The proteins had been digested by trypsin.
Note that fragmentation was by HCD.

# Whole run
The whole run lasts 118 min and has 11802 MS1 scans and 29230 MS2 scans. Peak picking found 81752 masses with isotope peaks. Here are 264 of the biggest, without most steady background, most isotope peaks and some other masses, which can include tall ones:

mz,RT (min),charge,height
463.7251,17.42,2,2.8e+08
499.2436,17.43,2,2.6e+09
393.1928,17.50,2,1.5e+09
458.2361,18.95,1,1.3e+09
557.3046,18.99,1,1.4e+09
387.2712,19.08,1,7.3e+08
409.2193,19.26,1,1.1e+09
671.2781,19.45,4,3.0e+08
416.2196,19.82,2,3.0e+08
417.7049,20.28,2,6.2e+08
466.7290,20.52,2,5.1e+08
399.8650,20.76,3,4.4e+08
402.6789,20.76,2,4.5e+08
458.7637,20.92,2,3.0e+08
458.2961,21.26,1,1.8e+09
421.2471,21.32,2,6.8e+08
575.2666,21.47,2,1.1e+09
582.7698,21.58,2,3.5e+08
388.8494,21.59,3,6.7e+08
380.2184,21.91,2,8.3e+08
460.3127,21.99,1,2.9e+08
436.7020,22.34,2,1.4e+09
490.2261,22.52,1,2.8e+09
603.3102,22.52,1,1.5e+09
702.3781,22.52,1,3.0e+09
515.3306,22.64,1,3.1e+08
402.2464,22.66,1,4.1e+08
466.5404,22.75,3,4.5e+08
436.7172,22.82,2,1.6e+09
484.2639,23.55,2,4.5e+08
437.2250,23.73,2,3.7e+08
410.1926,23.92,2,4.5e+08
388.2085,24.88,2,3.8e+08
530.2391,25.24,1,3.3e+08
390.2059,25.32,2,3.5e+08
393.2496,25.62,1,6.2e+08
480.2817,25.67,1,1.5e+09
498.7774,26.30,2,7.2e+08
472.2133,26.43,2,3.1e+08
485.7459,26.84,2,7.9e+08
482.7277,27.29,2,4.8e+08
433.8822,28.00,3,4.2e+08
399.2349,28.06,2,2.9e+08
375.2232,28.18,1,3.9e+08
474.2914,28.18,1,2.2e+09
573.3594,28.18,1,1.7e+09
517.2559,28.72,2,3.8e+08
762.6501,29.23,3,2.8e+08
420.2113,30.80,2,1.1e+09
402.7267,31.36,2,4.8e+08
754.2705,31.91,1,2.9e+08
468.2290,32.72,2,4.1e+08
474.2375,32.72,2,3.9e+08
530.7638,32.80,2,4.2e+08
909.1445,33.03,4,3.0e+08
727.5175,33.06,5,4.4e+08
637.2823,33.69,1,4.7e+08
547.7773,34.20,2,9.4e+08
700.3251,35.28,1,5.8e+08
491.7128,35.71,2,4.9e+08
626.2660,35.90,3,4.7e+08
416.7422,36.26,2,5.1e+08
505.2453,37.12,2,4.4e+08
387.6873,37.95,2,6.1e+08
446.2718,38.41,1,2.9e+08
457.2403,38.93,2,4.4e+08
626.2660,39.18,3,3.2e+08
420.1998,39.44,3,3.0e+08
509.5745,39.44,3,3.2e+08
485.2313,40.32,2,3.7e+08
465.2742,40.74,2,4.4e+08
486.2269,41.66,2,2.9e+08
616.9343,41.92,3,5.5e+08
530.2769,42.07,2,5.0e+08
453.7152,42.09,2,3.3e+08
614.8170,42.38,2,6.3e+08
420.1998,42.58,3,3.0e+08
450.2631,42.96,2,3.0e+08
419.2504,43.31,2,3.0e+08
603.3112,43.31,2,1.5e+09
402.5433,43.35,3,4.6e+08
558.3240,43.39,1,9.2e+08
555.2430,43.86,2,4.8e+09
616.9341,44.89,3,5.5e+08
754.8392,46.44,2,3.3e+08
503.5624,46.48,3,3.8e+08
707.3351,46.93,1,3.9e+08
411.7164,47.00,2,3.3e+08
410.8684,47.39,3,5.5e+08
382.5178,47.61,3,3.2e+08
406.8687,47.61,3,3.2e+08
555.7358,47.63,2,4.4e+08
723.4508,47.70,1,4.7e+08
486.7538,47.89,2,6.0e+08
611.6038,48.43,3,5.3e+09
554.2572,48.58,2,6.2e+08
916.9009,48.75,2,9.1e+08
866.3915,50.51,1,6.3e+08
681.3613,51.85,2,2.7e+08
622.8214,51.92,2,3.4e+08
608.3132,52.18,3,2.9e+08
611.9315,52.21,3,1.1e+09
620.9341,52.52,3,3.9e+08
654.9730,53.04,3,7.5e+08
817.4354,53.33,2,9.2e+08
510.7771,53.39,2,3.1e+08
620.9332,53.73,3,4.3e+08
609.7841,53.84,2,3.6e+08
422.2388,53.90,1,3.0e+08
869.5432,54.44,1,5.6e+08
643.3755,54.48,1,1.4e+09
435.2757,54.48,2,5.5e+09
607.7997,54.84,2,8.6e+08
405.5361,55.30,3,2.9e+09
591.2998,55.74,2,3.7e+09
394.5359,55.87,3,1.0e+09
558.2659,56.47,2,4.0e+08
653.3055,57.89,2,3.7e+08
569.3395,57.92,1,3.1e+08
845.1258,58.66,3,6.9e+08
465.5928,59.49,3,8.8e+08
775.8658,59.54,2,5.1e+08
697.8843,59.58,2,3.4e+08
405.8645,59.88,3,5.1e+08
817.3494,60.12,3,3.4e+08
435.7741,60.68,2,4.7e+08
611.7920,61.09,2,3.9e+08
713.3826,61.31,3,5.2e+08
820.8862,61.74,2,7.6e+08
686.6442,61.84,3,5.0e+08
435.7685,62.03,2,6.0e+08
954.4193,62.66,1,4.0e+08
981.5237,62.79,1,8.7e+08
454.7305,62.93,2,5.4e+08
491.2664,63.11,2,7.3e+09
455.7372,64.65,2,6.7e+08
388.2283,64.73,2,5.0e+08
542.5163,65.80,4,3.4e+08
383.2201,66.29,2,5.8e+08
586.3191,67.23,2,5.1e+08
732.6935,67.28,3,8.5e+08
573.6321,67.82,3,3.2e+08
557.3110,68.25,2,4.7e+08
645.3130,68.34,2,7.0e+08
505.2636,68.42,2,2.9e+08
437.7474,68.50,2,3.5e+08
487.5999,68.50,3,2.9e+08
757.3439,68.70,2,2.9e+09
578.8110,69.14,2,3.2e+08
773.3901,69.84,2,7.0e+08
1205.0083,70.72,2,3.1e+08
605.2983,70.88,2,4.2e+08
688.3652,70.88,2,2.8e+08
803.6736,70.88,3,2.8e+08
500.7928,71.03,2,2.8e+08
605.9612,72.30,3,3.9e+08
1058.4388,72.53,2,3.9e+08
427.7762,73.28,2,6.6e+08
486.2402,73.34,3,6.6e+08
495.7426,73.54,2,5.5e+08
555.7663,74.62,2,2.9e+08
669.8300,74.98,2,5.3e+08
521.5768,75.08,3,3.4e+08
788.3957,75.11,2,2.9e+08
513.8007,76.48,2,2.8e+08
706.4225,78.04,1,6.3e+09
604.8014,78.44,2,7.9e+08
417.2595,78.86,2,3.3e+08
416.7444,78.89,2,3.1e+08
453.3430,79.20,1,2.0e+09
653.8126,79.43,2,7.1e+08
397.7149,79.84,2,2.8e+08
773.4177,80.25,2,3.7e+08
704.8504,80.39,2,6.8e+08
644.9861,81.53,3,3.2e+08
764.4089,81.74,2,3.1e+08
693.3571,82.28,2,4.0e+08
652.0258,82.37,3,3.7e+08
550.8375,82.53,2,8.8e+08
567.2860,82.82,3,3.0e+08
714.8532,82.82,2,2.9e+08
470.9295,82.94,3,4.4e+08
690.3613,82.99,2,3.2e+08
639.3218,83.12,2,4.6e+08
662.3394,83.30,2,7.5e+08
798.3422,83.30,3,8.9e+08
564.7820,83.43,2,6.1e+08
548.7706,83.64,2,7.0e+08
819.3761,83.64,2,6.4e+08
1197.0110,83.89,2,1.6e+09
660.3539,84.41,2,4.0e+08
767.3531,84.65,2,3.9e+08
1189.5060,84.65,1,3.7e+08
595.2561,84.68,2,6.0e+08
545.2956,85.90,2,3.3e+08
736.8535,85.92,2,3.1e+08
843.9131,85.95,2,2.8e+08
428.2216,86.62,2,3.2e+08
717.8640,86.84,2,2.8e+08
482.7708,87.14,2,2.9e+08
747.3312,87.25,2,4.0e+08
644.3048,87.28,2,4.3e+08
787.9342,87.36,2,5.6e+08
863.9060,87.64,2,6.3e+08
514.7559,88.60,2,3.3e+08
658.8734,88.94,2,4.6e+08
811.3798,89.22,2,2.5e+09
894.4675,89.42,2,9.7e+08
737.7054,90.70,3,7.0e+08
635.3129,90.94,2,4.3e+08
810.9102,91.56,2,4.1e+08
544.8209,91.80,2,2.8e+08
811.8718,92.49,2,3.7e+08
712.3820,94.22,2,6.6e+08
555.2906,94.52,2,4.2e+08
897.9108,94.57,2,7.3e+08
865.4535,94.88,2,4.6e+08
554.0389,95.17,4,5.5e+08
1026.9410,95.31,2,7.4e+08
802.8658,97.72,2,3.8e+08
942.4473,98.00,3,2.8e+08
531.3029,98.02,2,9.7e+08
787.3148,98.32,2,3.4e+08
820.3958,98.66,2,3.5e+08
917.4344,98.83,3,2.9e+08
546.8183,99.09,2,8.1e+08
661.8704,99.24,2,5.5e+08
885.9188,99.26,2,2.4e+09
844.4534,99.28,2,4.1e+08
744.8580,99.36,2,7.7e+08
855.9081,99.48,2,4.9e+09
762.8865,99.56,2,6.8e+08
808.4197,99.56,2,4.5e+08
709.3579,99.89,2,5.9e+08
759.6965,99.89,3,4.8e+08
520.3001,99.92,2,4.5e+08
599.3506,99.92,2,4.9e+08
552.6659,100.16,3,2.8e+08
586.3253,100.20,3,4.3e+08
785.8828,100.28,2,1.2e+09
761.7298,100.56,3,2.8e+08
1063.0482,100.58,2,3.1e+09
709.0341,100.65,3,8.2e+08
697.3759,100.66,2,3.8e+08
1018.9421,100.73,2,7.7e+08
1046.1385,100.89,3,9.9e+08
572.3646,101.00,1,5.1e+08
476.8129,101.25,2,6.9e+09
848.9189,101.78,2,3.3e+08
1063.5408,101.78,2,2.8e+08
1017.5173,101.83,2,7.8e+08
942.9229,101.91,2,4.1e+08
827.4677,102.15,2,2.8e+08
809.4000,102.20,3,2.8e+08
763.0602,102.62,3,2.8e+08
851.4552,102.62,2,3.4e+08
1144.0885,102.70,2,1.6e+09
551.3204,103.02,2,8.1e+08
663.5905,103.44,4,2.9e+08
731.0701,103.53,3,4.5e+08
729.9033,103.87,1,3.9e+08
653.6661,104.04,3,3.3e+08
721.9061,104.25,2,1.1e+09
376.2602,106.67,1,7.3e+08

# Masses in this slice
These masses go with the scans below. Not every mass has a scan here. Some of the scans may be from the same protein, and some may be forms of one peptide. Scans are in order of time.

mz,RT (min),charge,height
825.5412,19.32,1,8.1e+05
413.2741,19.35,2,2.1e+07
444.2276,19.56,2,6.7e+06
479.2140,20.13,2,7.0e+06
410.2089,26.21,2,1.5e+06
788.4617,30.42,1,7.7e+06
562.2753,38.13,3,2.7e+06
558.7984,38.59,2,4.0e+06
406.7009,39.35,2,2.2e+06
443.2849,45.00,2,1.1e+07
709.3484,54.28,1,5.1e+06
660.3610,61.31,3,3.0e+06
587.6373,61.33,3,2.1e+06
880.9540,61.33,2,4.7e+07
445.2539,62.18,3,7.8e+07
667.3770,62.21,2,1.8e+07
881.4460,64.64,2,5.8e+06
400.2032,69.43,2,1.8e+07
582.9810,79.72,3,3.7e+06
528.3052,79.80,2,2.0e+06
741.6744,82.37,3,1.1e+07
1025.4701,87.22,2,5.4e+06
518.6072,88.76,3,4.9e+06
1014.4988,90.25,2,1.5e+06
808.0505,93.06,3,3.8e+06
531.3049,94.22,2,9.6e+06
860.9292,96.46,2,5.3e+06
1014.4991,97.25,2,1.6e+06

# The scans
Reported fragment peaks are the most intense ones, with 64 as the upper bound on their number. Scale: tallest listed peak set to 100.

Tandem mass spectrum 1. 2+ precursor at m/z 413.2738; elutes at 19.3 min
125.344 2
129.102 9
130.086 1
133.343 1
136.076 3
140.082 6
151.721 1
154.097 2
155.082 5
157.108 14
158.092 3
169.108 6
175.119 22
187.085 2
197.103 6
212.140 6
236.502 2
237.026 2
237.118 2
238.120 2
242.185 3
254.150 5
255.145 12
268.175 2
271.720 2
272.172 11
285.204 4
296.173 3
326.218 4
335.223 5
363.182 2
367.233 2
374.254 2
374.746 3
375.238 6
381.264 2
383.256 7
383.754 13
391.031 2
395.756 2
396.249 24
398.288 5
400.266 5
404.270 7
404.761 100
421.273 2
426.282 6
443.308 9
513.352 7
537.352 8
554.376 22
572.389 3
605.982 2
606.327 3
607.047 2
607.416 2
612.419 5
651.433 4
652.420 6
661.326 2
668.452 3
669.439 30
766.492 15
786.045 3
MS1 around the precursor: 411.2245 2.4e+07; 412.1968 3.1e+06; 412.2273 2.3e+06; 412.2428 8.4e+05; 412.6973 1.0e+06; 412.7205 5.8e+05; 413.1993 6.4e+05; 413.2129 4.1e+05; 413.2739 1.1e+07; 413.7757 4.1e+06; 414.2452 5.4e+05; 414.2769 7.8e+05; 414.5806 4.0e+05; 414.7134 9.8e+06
Assignments: 175.119 [y1], 272.172 [y2], 400.266 [y3], 513.352 [y4], 612.419 [y5], 669.439 [y6], 335.223 [y6^2+], 426.282 [b4], 554.376 [b5], 651.433 [b6], 326.218 [b6^2+], 157.108 [y1-H2O], 158.092 [y1-NH3], 255.145 [y2-NH3], 652.420 [y6-NH3], 197.103 [b2-NH3], 296.173 [b3-NH3], 537.352 [b5-NH3], 285.204 [a3], 398.288 [a4], 404.270 [parent-H2O^2+], 404.761 [parent-NH3^2+], 242.185 [int(IK)]
Top hit: RGVIKPR
Reliability: firm, 99%

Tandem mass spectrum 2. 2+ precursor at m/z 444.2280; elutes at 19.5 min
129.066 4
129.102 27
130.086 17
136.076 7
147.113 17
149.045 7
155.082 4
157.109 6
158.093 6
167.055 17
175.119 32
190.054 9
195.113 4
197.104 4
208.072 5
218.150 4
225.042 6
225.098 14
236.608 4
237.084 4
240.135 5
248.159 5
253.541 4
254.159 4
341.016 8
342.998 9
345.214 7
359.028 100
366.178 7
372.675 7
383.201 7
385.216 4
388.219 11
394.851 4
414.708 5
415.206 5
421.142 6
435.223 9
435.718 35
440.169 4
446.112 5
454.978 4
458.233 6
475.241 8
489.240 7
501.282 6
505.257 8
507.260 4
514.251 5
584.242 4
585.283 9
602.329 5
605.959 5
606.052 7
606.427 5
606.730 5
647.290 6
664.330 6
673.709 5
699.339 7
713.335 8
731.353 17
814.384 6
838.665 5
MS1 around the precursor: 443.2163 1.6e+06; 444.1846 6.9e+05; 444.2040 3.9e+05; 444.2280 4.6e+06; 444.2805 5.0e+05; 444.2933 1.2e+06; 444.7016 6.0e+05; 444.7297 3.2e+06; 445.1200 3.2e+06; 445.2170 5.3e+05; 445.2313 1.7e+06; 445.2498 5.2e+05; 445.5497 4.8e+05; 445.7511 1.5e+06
Assignments: 175.119 [y1], 505.257 [y4], 731.353 [y6], 366.178 [y6^2+], 254.159 [b2], 383.201 [b3], 514.251 [b4], 585.283 [b5], 713.335 [b6], 157.109 [y1-H2O], 158.093 [y1-NH3], 435.223 [parent-H2O^2+], 435.718 [parent-NH3^2+]
Top hit: RPEMAQR
Reliability: firm, 99%

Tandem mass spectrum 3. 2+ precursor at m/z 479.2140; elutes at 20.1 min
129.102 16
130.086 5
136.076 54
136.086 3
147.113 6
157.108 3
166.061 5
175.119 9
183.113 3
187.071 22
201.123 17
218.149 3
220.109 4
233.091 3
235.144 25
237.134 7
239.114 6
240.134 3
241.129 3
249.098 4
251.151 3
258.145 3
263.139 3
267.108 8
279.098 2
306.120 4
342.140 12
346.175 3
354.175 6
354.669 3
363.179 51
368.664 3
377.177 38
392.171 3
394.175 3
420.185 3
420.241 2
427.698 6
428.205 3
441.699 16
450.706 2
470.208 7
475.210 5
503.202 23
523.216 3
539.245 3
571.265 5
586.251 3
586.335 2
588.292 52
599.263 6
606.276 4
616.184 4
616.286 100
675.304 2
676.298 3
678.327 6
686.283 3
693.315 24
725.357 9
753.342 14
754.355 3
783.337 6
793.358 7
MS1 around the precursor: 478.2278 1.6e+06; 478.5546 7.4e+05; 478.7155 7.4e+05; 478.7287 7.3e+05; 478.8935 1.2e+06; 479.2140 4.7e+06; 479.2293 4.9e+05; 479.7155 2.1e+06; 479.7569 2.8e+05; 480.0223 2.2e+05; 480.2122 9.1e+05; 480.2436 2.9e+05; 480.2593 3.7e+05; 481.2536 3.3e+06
Assignments: 342.140 [y3], 503.202 [b4], 616.286 [b5], 753.342 [b6], 377.177 [b6^2+], 441.699 [b7^2+], 187.071 [y2-H2O], 599.263 [b5-NH3], 368.664 [b6-NH3^2+], 475.210 [a4], 588.292 [a5], 470.208 [parent-H2O^2+]
Top hit: REC(cam)GLHEG
Reliability: good, 95%

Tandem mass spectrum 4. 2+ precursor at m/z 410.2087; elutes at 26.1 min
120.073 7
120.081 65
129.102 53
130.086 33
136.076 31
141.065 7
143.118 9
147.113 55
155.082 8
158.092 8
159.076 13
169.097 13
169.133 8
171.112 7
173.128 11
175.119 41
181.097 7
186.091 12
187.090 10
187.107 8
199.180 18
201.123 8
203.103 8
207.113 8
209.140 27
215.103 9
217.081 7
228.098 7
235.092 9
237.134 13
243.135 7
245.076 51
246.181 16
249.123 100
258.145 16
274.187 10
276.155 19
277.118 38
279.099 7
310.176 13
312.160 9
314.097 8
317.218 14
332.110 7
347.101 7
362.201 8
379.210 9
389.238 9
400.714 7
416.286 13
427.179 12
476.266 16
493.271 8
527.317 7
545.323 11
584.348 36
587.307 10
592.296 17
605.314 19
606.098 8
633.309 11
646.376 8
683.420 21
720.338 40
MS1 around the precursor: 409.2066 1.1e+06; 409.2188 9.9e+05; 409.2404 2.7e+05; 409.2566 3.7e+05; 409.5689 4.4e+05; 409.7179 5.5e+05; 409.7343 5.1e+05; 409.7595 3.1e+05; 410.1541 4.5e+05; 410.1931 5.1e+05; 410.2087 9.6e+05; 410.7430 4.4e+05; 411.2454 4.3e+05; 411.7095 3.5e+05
Assignments: 147.113 [y1], 276.155 [y2], 389.238 [y3], 476.266 [y4], 605.314 [y5], 720.338 [y6], 215.103 [b2], 129.102 [y1-H2O], 130.086 [y1-NH3], 258.145 [y2-H2O], 587.307 [y5-H2O], 187.107 [a2], 314.097 [int(DES-H2O)], 332.110 [int(DES)]
Top hit: VDESLEK
Reliability: firm, 99%

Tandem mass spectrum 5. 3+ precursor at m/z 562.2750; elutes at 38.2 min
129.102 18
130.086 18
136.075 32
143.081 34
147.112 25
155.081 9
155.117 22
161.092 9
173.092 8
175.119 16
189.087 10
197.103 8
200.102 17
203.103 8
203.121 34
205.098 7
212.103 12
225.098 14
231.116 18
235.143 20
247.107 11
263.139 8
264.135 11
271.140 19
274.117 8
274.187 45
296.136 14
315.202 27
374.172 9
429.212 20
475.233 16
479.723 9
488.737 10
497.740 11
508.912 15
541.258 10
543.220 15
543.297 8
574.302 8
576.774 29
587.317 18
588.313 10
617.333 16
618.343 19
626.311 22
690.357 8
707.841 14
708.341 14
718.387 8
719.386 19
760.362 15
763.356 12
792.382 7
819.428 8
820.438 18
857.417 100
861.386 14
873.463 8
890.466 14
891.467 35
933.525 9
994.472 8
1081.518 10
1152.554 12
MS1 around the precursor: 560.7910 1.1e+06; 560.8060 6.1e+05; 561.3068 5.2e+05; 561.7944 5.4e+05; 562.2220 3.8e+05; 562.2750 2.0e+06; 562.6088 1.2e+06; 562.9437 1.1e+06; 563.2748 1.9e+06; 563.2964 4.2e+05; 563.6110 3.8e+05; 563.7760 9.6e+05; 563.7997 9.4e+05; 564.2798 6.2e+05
Assignments: none made
Top hit: unknown

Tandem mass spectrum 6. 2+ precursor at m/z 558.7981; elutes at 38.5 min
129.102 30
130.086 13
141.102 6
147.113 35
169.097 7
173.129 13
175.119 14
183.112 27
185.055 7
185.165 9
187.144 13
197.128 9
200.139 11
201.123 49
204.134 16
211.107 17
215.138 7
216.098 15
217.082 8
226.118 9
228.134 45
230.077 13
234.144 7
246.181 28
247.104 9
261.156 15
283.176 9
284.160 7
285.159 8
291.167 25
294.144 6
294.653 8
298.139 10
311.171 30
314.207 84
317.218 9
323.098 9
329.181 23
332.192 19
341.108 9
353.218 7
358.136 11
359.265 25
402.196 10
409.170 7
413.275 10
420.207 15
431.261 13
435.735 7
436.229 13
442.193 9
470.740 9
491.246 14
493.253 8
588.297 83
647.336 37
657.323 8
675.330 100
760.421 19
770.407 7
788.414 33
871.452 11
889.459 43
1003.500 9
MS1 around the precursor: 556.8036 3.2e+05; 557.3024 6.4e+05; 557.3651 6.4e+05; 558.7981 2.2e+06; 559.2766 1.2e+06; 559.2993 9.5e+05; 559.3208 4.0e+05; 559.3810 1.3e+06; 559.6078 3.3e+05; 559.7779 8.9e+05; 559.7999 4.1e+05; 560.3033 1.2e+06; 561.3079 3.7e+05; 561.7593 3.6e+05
Assignments: 147.113 [y1], 234.144 [y2], 291.167 [y3], 420.207 [y4], 491.246 [y5], 588.297 [y6], 294.653 [y6^2+], 675.330 [y7], 788.414 [y8], 889.459 [y9], 1003.500 [y10], 228.134 [b2], 329.181 [b3], 129.102 [y1-H2O], 130.086 [y1-NH3], 402.196 [y4-H2O], 657.323 [y7-H2O], 770.407 [y8-H2O], 871.452 [y9-H2O], 436.229 [y9-H2O^2+], 493.253 [y10-H2O^2+], 211.107 [b2-NH3], 311.171 [b3-H2O], 200.139 [a2], 141.102 [int(PA-CO)], 169.097 [int(PA)], 173.129 [int(LS-CO)], 183.112 [int(LS-H2O)], 187.144 [int(TL-CO)], 197.128 [int(TL-H2O)], 201.123 [int(LS)], 215.138 [int(TL)], 216.098 [int(NT)], 298.139 [int(PAE)], 442.193 [int(PAEGS)]
Top hit: LNTLSPAEGSK
Reliability: firm, 99%
Further peaks fit a co-eluting peptide: DNQLSEVANK [z=2] - 230.077 [b2], 261.156 [y2], 332.192 [y3], 358.136 [b3], 431.261 [y4], 647.336 [y6], 760.421 [y7]

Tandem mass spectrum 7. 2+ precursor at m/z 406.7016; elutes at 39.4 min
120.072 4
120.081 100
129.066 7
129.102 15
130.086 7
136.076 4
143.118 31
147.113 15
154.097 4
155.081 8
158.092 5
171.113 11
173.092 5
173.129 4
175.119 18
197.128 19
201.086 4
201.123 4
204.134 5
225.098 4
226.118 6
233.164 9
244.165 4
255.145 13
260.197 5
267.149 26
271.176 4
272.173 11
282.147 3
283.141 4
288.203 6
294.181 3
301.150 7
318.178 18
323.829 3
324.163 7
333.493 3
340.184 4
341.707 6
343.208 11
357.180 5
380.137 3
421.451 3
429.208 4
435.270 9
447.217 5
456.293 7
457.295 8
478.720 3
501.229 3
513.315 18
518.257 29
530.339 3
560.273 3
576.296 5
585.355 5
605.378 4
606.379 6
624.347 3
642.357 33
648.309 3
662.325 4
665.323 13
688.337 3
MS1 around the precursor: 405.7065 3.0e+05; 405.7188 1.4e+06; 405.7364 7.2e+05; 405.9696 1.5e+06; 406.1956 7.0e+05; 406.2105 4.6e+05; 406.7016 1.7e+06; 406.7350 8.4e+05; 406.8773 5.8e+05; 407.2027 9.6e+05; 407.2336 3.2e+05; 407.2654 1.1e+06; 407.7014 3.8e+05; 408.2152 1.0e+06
Assignments: 147.113 [y1], 204.134 [y2], 318.178 [y3], 447.217 [y4], 518.257 [y5], 665.323 [y6], 129.102 [y1-H2O], 130.086 [y1-NH3], 301.150 [y3-NH3], 429.208 [y4-H2O], 501.229 [y5-NH3], 324.163 [y6-H2O^2+], 267.149 [a2], 120.081 [imm. F]
Top hit: FFAENGK
Reliability: firm, 99%

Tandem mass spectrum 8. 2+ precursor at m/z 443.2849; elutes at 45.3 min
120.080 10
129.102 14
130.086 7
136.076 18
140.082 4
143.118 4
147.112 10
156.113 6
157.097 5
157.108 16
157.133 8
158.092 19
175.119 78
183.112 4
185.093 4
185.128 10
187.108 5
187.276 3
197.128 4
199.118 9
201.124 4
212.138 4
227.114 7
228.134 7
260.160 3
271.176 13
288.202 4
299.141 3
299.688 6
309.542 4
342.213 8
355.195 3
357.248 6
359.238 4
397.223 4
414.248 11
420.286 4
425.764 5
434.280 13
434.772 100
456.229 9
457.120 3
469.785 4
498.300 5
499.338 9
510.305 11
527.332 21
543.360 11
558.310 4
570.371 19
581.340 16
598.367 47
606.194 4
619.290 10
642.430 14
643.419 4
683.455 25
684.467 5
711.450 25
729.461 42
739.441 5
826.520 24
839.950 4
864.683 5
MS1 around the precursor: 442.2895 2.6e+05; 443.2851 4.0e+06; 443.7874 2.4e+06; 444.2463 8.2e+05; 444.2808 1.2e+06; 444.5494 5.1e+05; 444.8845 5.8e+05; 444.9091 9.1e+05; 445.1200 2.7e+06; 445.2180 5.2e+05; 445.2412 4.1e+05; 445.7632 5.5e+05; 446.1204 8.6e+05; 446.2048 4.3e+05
Assignments: 175.119 [y1], 288.202 [y2], 359.238 [y3], 543.360 [y5], 642.430 [y6], 729.461 [y7], 414.248 [b4], 527.332 [b5], 598.367 [b6], 299.688 [b6^2+], 711.450 [b7], 157.108 [y1-H2O], 158.092 [y1-NH3], 271.176 [y2-NH3], 342.213 [y3-NH3], 227.114 [b2-NH3], 397.223 [b4-NH3], 510.305 [b5-NH3], 581.340 [b6-NH3], 499.338 [a5], 570.371 [a6], 683.455 [a7], 434.280 [parent-H2O^2+], 434.772 [parent-NH3^2+], 157.133 [int(AI-CO)], 185.128 [int(AI)], 187.108 [int(SV)]
Top hit: RSVAIALR
Reliability: firm, 99%

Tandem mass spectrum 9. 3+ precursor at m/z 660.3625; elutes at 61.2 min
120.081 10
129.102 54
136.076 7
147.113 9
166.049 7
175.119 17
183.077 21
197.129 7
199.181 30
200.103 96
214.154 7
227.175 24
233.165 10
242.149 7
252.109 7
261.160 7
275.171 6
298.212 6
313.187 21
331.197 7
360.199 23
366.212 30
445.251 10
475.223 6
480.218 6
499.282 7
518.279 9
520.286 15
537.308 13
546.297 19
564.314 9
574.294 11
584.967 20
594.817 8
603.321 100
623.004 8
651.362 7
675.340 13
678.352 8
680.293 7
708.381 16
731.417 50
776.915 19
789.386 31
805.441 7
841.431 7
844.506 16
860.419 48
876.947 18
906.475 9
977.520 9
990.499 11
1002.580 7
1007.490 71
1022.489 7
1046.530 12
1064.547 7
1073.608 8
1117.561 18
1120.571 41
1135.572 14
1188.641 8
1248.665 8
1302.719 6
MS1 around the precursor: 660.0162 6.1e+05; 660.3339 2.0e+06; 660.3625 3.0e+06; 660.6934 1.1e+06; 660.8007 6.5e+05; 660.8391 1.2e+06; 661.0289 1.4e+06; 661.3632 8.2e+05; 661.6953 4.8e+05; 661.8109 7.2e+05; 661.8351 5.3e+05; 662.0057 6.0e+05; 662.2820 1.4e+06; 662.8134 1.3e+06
Assignments: none made
Top hit: unknown

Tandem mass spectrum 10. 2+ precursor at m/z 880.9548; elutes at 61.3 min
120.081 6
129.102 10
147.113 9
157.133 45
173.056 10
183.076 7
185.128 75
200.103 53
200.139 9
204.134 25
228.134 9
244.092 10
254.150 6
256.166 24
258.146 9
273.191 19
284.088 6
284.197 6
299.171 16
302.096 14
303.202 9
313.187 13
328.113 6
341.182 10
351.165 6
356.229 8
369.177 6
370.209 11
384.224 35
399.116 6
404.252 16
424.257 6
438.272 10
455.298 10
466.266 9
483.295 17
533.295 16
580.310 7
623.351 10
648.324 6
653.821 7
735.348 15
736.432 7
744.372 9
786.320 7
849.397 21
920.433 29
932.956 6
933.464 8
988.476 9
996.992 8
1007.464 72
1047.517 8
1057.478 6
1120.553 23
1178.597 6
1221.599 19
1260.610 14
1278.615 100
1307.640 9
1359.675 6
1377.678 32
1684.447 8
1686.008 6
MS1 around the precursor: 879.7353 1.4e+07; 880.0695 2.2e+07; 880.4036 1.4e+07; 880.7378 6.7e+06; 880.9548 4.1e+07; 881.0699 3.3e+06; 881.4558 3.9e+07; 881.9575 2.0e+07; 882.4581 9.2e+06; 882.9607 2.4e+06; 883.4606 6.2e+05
Assignments: 147.113 [y1], 204.134 [y2], 303.202 [y3], 404.252 [y4], 533.295 [y5], 648.324 [y6], 735.348 [y7], 849.397 [y8], 920.433 [y9], 1007.464 [y10], 1120.553 [y11], 1221.599 [y12], 1278.615 [y13], 1377.678 [y14], 185.128 [b2], 256.166 [b3], 384.224 [b4], 483.295 [b5], 129.102 [y1-H2O], 1260.610 [y13-H2O], 1359.675 [y14-H2O], 744.372 [y15-H2O^2+], 466.266 [b5-NH3], 623.351 [b7-H2O], 736.432 [b8-H2O], 157.133 [a2], 356.229 [a4], 455.298 [a5], 200.103 [int(AQ)], 200.139 [int(QV-CO)], 228.134 [int(QV)], 258.146 [int(VGT)], 299.171 [int(AQV)], 313.187 [int(IAQ)]
Top hit: AIAQVGTISANSDETVGK
Reliability: firm, 99%

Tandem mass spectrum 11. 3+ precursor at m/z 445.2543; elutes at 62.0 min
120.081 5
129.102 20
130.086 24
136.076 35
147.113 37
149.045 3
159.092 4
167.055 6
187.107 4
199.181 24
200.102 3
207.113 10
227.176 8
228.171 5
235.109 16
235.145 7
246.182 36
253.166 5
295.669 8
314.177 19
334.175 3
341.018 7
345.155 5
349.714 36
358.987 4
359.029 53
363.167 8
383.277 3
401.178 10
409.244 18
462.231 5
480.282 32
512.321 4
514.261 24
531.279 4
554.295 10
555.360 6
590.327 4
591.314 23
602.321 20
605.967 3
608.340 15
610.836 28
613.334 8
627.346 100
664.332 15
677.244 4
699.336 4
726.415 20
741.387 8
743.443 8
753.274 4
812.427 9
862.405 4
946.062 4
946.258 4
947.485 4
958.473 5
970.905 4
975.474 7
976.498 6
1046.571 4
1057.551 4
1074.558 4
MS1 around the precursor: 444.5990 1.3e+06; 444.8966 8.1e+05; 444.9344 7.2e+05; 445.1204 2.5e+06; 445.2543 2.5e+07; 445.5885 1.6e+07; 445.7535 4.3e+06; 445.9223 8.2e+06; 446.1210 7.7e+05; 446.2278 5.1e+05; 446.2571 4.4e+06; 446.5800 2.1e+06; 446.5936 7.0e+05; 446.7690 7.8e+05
Assignments: 147.113 [y1], 246.182 [y2], 409.244 [y3], 480.282 [y4], 608.340 [y5], 554.295 [y9^2+], 610.836 [y10^2+], 227.176 [b2], 383.277 [b3], 512.321 [b4], 627.346 [b5], 314.177 [b5^2+], 726.415 [b6], 129.102 [y1-H2O], 130.086 [y1-NH3], 228.171 [y2-H2O], 591.314 [y5-NH3], 602.321 [y10-NH3^2+], 199.181 [a2], 200.102 [int(QA)], 207.113 [int(AY-CO)], 235.109 [int(AY)], 334.175 [int(AYV)], 363.167 [int(QAY)], 401.178 [int(RED)], 514.261 [int(LRED)], 136.076 [imm. Y]
Top hit: ILREDVQAYVK
Reliability: firm, 99%

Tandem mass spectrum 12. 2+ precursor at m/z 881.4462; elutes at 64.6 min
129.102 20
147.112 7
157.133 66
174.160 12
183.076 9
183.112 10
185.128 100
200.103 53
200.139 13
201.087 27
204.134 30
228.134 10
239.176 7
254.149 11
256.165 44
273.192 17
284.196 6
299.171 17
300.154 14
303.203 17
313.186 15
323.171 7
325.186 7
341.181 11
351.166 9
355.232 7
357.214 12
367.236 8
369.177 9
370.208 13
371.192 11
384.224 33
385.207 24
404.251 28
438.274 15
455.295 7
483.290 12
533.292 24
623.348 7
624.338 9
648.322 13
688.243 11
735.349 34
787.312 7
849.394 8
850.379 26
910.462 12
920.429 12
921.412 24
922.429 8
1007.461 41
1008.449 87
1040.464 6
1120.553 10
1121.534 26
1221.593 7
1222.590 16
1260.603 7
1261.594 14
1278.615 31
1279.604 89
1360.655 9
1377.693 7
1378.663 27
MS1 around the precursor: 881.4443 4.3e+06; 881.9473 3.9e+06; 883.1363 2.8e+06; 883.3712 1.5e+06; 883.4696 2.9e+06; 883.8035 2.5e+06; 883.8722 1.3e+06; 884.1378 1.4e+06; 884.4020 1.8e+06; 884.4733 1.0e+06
Against scan 10, the neutral mass is about 0.98 Da heavier. Recurring here: scan 10's b5, y1, y2, y3, y4, y5, y6 and y7. Moved by the same mass: that scan's y8 to 850.379, y9 to 921.412, y10 to 1008.449, y11 to 1121.534, y12 to 1222.590.
Assignments: 147.112 [y1], 204.134 [y2], 303.203 [y3], 404.251 [y4], 533.292 [y5], 648.322 [y6], 735.349 [y7], 850.379 [y8], 921.412 [y9], 1008.449 [y10], 1121.534 [y11], 1222.590 [y12], 1279.604 [y13], 1378.663 [y14], 185.128 [b2], 256.165 [b3], 384.224 [b4], 483.290 [b5], 129.102 [y1-H2O], 1261.594 [y13-H2O], 1360.655 [y14-H2O], 623.348 [b7-H2O], 624.338 [b7-NH3], 157.133 [a2], 455.295 [a5], 200.103 [int(AQ)], 200.139 [int(QV-CO)], 228.134 [int(QV)], 299.171 [int(AQV)], 313.186 [int(IAQ)]
Top hit: AIAQVGTISAN(deam)SDETVGK
Reliability: good, 95%

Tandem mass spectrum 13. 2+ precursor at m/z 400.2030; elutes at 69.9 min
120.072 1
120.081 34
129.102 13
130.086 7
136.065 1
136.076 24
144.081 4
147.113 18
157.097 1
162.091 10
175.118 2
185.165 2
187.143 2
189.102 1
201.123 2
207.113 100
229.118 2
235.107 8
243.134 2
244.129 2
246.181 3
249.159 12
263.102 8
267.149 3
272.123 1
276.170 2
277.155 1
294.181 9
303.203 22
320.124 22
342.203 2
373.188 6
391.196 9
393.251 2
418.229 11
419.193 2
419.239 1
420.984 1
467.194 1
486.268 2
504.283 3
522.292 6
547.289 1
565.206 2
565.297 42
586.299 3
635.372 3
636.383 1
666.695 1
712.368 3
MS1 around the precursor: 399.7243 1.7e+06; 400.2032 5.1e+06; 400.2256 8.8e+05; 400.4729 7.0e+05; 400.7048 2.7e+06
Assignments: 147.113 [y1], 246.181 [y2], 303.203 [y3], 418.229 [y4], 565.297 [y5], 712.368 [y6], 235.107 [b2], 129.102 [y1-H2O], 130.086 [y1-NH3], 547.289 [y5-H2O], 207.113 [a2], 391.196 [parent-H2O^2+], 157.097 [int(GV)], 263.102 [int(FD)], 272.123 [int(DGV)], 320.124 [int(FDG)], 419.193 [int(FDGV)], 467.194 [int(FFDG)], 120.081 [imm. F]
Top hit: SFFDGVK
Reliability: firm, 99%

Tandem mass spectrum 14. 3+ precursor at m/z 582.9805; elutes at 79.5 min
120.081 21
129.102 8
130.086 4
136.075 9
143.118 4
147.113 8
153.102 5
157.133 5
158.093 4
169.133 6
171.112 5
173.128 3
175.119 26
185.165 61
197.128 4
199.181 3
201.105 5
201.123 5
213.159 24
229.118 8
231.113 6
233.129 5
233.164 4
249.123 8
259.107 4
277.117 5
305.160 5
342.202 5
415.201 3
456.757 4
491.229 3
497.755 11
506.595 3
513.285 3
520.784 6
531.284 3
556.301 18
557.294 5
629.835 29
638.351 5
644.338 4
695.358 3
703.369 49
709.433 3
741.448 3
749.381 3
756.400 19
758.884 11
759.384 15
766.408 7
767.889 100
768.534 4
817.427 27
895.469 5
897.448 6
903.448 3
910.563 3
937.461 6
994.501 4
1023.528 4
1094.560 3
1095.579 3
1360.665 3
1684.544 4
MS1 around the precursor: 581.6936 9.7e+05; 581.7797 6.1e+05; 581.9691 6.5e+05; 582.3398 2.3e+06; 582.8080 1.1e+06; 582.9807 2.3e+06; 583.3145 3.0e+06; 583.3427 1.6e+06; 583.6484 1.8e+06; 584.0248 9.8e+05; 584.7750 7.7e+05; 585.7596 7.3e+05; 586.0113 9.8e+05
Assignments: 175.119 [y1], 531.284 [y4], 756.400 [y6], 456.757 [y7^2+], 520.784 [y8^2+], 556.301 [y9^2+], 629.835 [y10^2+], 703.369 [y11^2+], 767.889 [y12^2+], 817.427 [y13^2+], 213.159 [b2], 342.202 [b3], 158.093 [y1-NH3], 895.469 [y7-NH3], 1023.528 [y8-NH3], 1094.560 [y9-NH3], 758.884 [y12-H2O^2+], 759.384 [y12-NH3^2+], 185.165 [a2], 201.123 [int(VQ(deam)-CO)], 229.118 [int(VQ(deam))], 249.123 [int(Q(deam)F-CO)], 277.117 [int(Q(deam)F)], 120.081 [imm. F]
Top hit: IVQ(deam)FFAQRPQVQER
Reliability: firm, 99%

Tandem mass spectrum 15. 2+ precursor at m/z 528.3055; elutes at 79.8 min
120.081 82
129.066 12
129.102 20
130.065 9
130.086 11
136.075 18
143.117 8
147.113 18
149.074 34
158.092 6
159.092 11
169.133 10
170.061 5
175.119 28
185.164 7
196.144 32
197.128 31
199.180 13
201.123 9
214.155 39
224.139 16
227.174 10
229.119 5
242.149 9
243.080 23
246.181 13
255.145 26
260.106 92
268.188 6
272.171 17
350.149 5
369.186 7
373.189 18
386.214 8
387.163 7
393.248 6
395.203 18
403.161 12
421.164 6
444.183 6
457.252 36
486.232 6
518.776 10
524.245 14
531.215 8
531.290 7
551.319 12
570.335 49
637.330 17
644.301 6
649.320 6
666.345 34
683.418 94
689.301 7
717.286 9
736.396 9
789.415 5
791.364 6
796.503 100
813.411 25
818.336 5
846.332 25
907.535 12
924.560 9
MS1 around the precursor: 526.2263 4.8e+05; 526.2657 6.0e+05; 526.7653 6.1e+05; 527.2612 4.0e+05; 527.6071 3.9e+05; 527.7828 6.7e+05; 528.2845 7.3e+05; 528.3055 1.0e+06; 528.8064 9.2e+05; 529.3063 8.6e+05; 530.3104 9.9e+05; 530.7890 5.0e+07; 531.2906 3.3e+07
Assignments: 175.119 [y1], 272.171 [y2], 386.214 [y3], 457.252 [y4], 570.335 [y5], 683.418 [y6], 796.503 [y7], 924.560 [y8], 260.106 [b2], 373.189 [b3], 158.092 [y1-NH3], 255.145 [y2-NH3], 369.186 [y3-NH3], 907.535 [y8-NH3], 243.080 [b2-NH3], 199.180 [int(IL-CO)], 214.155 [int(QI-CO)], 227.174 [int(IL)], 242.149 [int(QI)]
Top hit: MQILLANPR
Reliability: firm, 99%

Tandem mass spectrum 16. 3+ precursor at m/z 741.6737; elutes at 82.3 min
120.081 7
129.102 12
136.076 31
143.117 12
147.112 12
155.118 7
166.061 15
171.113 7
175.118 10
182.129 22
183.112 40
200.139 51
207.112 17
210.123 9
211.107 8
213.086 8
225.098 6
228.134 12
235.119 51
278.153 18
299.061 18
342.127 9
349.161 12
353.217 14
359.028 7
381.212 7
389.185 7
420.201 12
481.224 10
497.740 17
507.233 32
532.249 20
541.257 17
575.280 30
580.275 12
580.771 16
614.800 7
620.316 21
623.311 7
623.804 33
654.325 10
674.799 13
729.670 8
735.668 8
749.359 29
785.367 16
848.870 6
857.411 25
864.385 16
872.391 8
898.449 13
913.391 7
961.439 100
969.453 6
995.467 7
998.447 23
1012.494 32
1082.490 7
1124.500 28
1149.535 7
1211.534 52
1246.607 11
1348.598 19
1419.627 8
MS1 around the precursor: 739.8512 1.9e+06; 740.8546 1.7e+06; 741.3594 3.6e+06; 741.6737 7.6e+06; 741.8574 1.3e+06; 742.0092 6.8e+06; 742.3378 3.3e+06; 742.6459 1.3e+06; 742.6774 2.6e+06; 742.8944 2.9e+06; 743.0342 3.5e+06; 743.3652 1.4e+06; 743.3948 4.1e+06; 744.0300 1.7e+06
Assignments: none made
Top hit: not identified

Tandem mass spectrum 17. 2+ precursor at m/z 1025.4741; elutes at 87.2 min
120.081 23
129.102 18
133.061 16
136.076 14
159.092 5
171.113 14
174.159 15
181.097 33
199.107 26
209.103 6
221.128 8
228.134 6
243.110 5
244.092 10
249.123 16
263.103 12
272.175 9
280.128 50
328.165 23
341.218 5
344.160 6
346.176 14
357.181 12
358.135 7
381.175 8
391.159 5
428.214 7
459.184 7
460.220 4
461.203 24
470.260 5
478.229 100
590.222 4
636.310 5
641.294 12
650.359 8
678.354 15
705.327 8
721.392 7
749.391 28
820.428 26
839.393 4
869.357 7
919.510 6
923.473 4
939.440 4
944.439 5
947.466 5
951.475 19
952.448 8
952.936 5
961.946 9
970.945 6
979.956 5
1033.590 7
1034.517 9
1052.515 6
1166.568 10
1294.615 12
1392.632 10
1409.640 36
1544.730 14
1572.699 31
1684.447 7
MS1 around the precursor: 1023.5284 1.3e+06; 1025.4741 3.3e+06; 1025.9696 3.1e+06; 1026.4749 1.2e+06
Assignments: 133.061 [y1], 280.128 [y2], 381.175 [y3], 478.229 [y4], 641.294 [y5], 228.134 [b2], 357.181 [b3], 470.260 [b4], 678.354 [b6], 749.391 [b7], 820.428 [b8], 951.475 [b9], 1052.515 [b10], 1166.568 [b11], 1294.615 [b12], 1409.640 [b13], 705.327 [b13^2+], 1572.699 [b14], 263.103 [y2-NH3], 460.220 [y4-H2O], 461.203 [y4-NH3], 1034.517 [b10-H2O], 1392.632 [b13-NH3], 650.359 [a6], 721.392 [a7], 923.473 [a9], 171.113 [int(PT-CO)], 181.097 [int(PT-H2O)], 199.107 [int(PT)], 209.103 [int(AH)], 221.128 [int(TF-CO)], 243.110 [int(NQ)], 244.092 [int(NE)], 249.123 [int(TF)], 328.165 [int(PTF-H2O)], 346.176 [int(PTF)], 358.135 [int(NQD)], 428.214 [int(NELA)], 459.184 [int(TNQD)], 120.081 [imm. F], 136.076 [imm. Y]
Top hit: INELAHAAMTNQDYPTFN
Reliability: firm, 99%

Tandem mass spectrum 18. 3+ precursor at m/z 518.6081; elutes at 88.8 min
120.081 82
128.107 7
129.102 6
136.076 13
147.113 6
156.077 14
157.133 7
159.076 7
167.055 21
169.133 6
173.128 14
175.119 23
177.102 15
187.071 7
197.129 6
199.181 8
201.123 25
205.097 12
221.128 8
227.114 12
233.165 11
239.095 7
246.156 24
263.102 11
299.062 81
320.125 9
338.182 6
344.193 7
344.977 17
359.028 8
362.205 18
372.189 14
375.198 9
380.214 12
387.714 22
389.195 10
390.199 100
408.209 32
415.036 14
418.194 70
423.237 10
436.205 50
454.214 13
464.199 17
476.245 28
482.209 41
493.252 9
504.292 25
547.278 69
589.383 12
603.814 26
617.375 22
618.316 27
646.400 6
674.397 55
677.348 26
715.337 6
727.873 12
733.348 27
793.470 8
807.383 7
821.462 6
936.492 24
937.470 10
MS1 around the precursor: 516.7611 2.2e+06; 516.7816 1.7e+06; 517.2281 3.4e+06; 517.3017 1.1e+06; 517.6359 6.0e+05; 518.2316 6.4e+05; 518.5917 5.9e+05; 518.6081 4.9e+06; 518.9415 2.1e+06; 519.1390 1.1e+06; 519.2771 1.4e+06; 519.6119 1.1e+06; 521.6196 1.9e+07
Assignments: 175.119 [y1], 246.156 [y2], 375.198 [y3], 476.245 [y4], 547.278 [y5], 618.316 [y6], 733.348 [y7], 504.292 [b4], 617.375 [b5], 674.397 [b6], 821.462 [b7], 936.492 [b8], 715.337 [y7-H2O], 120.081 [b2-NH3^2+], 589.383 [a5], 646.400 [a6], 793.470 [a7], 320.125 [int(GFD)], 362.205 [int(TFL)]
Top hit: RVTFLGFDAATEAR
Reliability: firm, 99%

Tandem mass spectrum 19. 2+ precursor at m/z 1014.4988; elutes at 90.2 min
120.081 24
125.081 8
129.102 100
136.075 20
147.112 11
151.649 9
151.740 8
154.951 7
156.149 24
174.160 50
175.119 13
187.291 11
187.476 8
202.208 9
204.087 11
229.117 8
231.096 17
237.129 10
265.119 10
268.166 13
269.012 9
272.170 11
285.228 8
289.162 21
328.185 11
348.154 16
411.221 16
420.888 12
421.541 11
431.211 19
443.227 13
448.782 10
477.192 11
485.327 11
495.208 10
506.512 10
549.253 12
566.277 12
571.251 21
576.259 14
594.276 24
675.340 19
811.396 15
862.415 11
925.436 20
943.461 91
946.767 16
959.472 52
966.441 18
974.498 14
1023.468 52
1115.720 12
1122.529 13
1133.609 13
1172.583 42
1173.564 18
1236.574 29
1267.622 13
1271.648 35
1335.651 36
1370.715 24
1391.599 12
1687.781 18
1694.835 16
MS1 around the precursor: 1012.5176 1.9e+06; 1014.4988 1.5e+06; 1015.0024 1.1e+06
Assignments: 175.119 [y1], 289.162 [y3], 966.441 [y9], 1023.468 [y10], 1122.529 [y11], 1236.574 [y12], 1335.651 [y13], 265.119 [b2], 495.208 [b4], 594.276 [b5], 959.472 [y10-CH4SO], 1172.583 [y12-CH4SO], 1271.648 [y13-CH4SO], 1370.715 [y14-CH4SO], 348.154 [b3-H2O], 477.192 [b4-H2O], 576.259 [b5-H2O], 675.340 [b6-H2O], 566.277 [a5], 328.185 [int(EVV)], 431.211 [int(TTEV)], 136.075 [imm. Y]
Top hit: YTTEVVVNVGGTM(ox)QMLGGR
Reliability: tentative, 50%
Other possibilities: YTTEVVVNVGGTMQM(ox)LGGR - tentative, 45%

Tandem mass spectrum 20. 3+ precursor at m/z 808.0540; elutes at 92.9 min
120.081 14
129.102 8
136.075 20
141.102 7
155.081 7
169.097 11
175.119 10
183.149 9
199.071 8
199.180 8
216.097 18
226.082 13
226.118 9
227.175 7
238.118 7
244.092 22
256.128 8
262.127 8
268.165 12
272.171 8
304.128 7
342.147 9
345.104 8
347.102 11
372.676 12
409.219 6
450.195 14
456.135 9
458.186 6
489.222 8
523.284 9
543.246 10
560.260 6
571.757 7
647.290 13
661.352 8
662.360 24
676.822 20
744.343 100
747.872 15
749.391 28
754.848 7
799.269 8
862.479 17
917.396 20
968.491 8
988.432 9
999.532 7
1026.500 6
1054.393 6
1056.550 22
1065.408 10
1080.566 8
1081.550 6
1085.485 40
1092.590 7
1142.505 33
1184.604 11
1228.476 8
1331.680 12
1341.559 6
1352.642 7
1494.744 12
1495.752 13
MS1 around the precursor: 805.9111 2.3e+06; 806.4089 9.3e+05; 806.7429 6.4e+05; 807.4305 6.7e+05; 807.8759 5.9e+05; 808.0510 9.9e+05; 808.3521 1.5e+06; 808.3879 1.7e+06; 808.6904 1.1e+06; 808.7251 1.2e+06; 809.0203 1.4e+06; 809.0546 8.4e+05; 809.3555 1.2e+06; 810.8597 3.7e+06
Assignments: 175.119 [y1], 409.219 [y3], 662.360 [y6], 749.391 [y7], 862.479 [y8], 999.532 [y9], 1056.550 [y10], 1184.604 [y11], 1331.680 [y12], 1494.744 [y13], 747.872 [y13^2+], 968.491 [y18^2+], 244.092 [b2], 226.082 [b2-H2O], 216.097 [a2], 345.104 [int(DGGD)], 120.081 [imm. F], 136.075 [imm. Y], 1495.752 [y13 13C]
Top hit: NEQDGGDLVYFQGHISPGVYAR
Reliability: firm, 99%

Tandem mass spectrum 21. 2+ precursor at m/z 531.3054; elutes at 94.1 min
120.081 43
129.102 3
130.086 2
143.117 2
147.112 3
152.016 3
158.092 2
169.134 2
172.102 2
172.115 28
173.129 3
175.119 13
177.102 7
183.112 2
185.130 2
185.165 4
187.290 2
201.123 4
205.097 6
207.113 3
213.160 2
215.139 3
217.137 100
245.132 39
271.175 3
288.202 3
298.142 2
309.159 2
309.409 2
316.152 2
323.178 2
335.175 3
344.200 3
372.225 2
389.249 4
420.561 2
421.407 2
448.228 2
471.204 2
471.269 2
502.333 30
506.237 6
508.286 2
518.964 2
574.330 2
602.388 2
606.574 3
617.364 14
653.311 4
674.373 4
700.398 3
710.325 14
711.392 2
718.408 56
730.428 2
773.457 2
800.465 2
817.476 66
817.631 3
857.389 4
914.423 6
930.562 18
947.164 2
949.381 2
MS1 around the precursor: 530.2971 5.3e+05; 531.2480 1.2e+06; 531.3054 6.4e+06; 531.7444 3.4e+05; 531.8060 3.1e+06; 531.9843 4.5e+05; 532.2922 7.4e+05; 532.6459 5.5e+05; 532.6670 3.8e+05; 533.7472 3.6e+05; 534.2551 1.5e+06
Assignments: 175.119 [y1], 288.202 [y2], 389.249 [y3], 502.333 [y4], 617.364 [y5], 718.408 [y6], 817.476 [y7], 930.562 [y8], 245.132 [b2], 344.200 [b3], 158.092 [y1-NH3], 271.175 [y2-NH3], 372.225 [y3-NH3], 700.398 [y6-H2O], 217.137 [a2], 173.129 [int(VT-CO)], 183.112 [int(VT-H2O)], 185.165 [int(LV-CO)], 201.123 [int(VT)], 213.160 [int(LV)], 215.139 [int(LT)], 298.142 [int(VTD-H2O)], 316.152 [int(VTD)]
Top hit: MLVTDLTLR
Reliability: firm, 99%

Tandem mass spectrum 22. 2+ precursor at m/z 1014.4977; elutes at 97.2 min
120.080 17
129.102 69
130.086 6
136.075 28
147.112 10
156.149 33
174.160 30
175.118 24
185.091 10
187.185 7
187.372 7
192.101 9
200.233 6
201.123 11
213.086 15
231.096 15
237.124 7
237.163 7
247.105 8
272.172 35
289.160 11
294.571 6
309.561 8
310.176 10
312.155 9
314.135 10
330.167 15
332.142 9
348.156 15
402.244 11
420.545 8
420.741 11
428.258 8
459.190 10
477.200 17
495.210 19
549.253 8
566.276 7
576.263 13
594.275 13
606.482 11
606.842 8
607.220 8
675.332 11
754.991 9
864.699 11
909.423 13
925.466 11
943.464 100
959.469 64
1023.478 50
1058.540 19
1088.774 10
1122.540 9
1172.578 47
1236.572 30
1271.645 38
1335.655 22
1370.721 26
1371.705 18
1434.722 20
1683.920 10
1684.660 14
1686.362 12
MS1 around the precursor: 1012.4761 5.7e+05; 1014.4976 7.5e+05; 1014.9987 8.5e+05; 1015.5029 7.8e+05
Assignments: 175.118 [y1], 289.160 [y3], 402.244 [y4], 909.423 [y8], 1023.478 [y10], 1122.540 [y11], 1236.572 [y12], 1335.655 [y13], 1434.722 [y14], 495.210 [b4], 594.275 [b5], 959.469 [y10-CH4SO], 1058.540 [y11-CH4SO], 1172.578 [y12-CH4SO], 1271.645 [y13-CH4SO], 1370.721 [y14-CH4SO], 247.105 [b2-H2O], 348.156 [b3-H2O], 477.200 [b4-H2O], 576.263 [b5-H2O], 675.332 [b6-H2O], 237.124 [a2], 566.276 [a5], 312.155 [int(TEV-H2O)], 314.135 [int(TTE-H2O)], 330.167 [int(TEV)], 332.142 [int(TTE)], 136.075 [imm. Y]
Top hit: YTTEVVVNVGGTMQM(ox)LGGR
Reliability: tentative, 50%
Other possibilities: YTTEVVVNVGGTM(ox)QMLGGR - tentative, 45%

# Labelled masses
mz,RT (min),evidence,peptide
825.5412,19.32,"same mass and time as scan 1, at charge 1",RGVIKPR
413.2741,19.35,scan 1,RGVIKPR
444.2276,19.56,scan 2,RPEMAQR
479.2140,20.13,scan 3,REC(cam)GLHEG
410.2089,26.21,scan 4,VDESLEK
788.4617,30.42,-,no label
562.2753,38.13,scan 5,no label
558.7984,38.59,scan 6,LNTLSPAEGSK
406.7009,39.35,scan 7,FFAENGK
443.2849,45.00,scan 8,RSVAIALR
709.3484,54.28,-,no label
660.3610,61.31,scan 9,no label
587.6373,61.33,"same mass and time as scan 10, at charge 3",AIAQVGTISANSDETVGK
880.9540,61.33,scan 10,AIAQVGTISANSDETVGK
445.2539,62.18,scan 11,ILREDVQAYVK
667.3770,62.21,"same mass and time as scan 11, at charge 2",ILREDVQAYVK
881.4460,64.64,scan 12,AIAQVGTISAN(deam)SDETVGK
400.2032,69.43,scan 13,SFFDGVK
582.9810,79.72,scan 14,IVQ(deam)FFAQRPQVQER
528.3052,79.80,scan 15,MQILLANPR
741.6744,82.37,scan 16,no label
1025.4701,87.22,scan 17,INELAHAAMTNQDYPTFN
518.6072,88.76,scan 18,RVTFLGFDAATEAR
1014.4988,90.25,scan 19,YTTEVVVNVGGTM(ox)QMLGGR (site uncertain)
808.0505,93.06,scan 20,NEQDGGDLVYFQGHISPGVYAR
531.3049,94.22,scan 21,MLVTDLTLR
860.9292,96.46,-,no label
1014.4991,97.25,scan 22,YTTEVVVNVGGTMQM(ox)LGGR (site uncertain)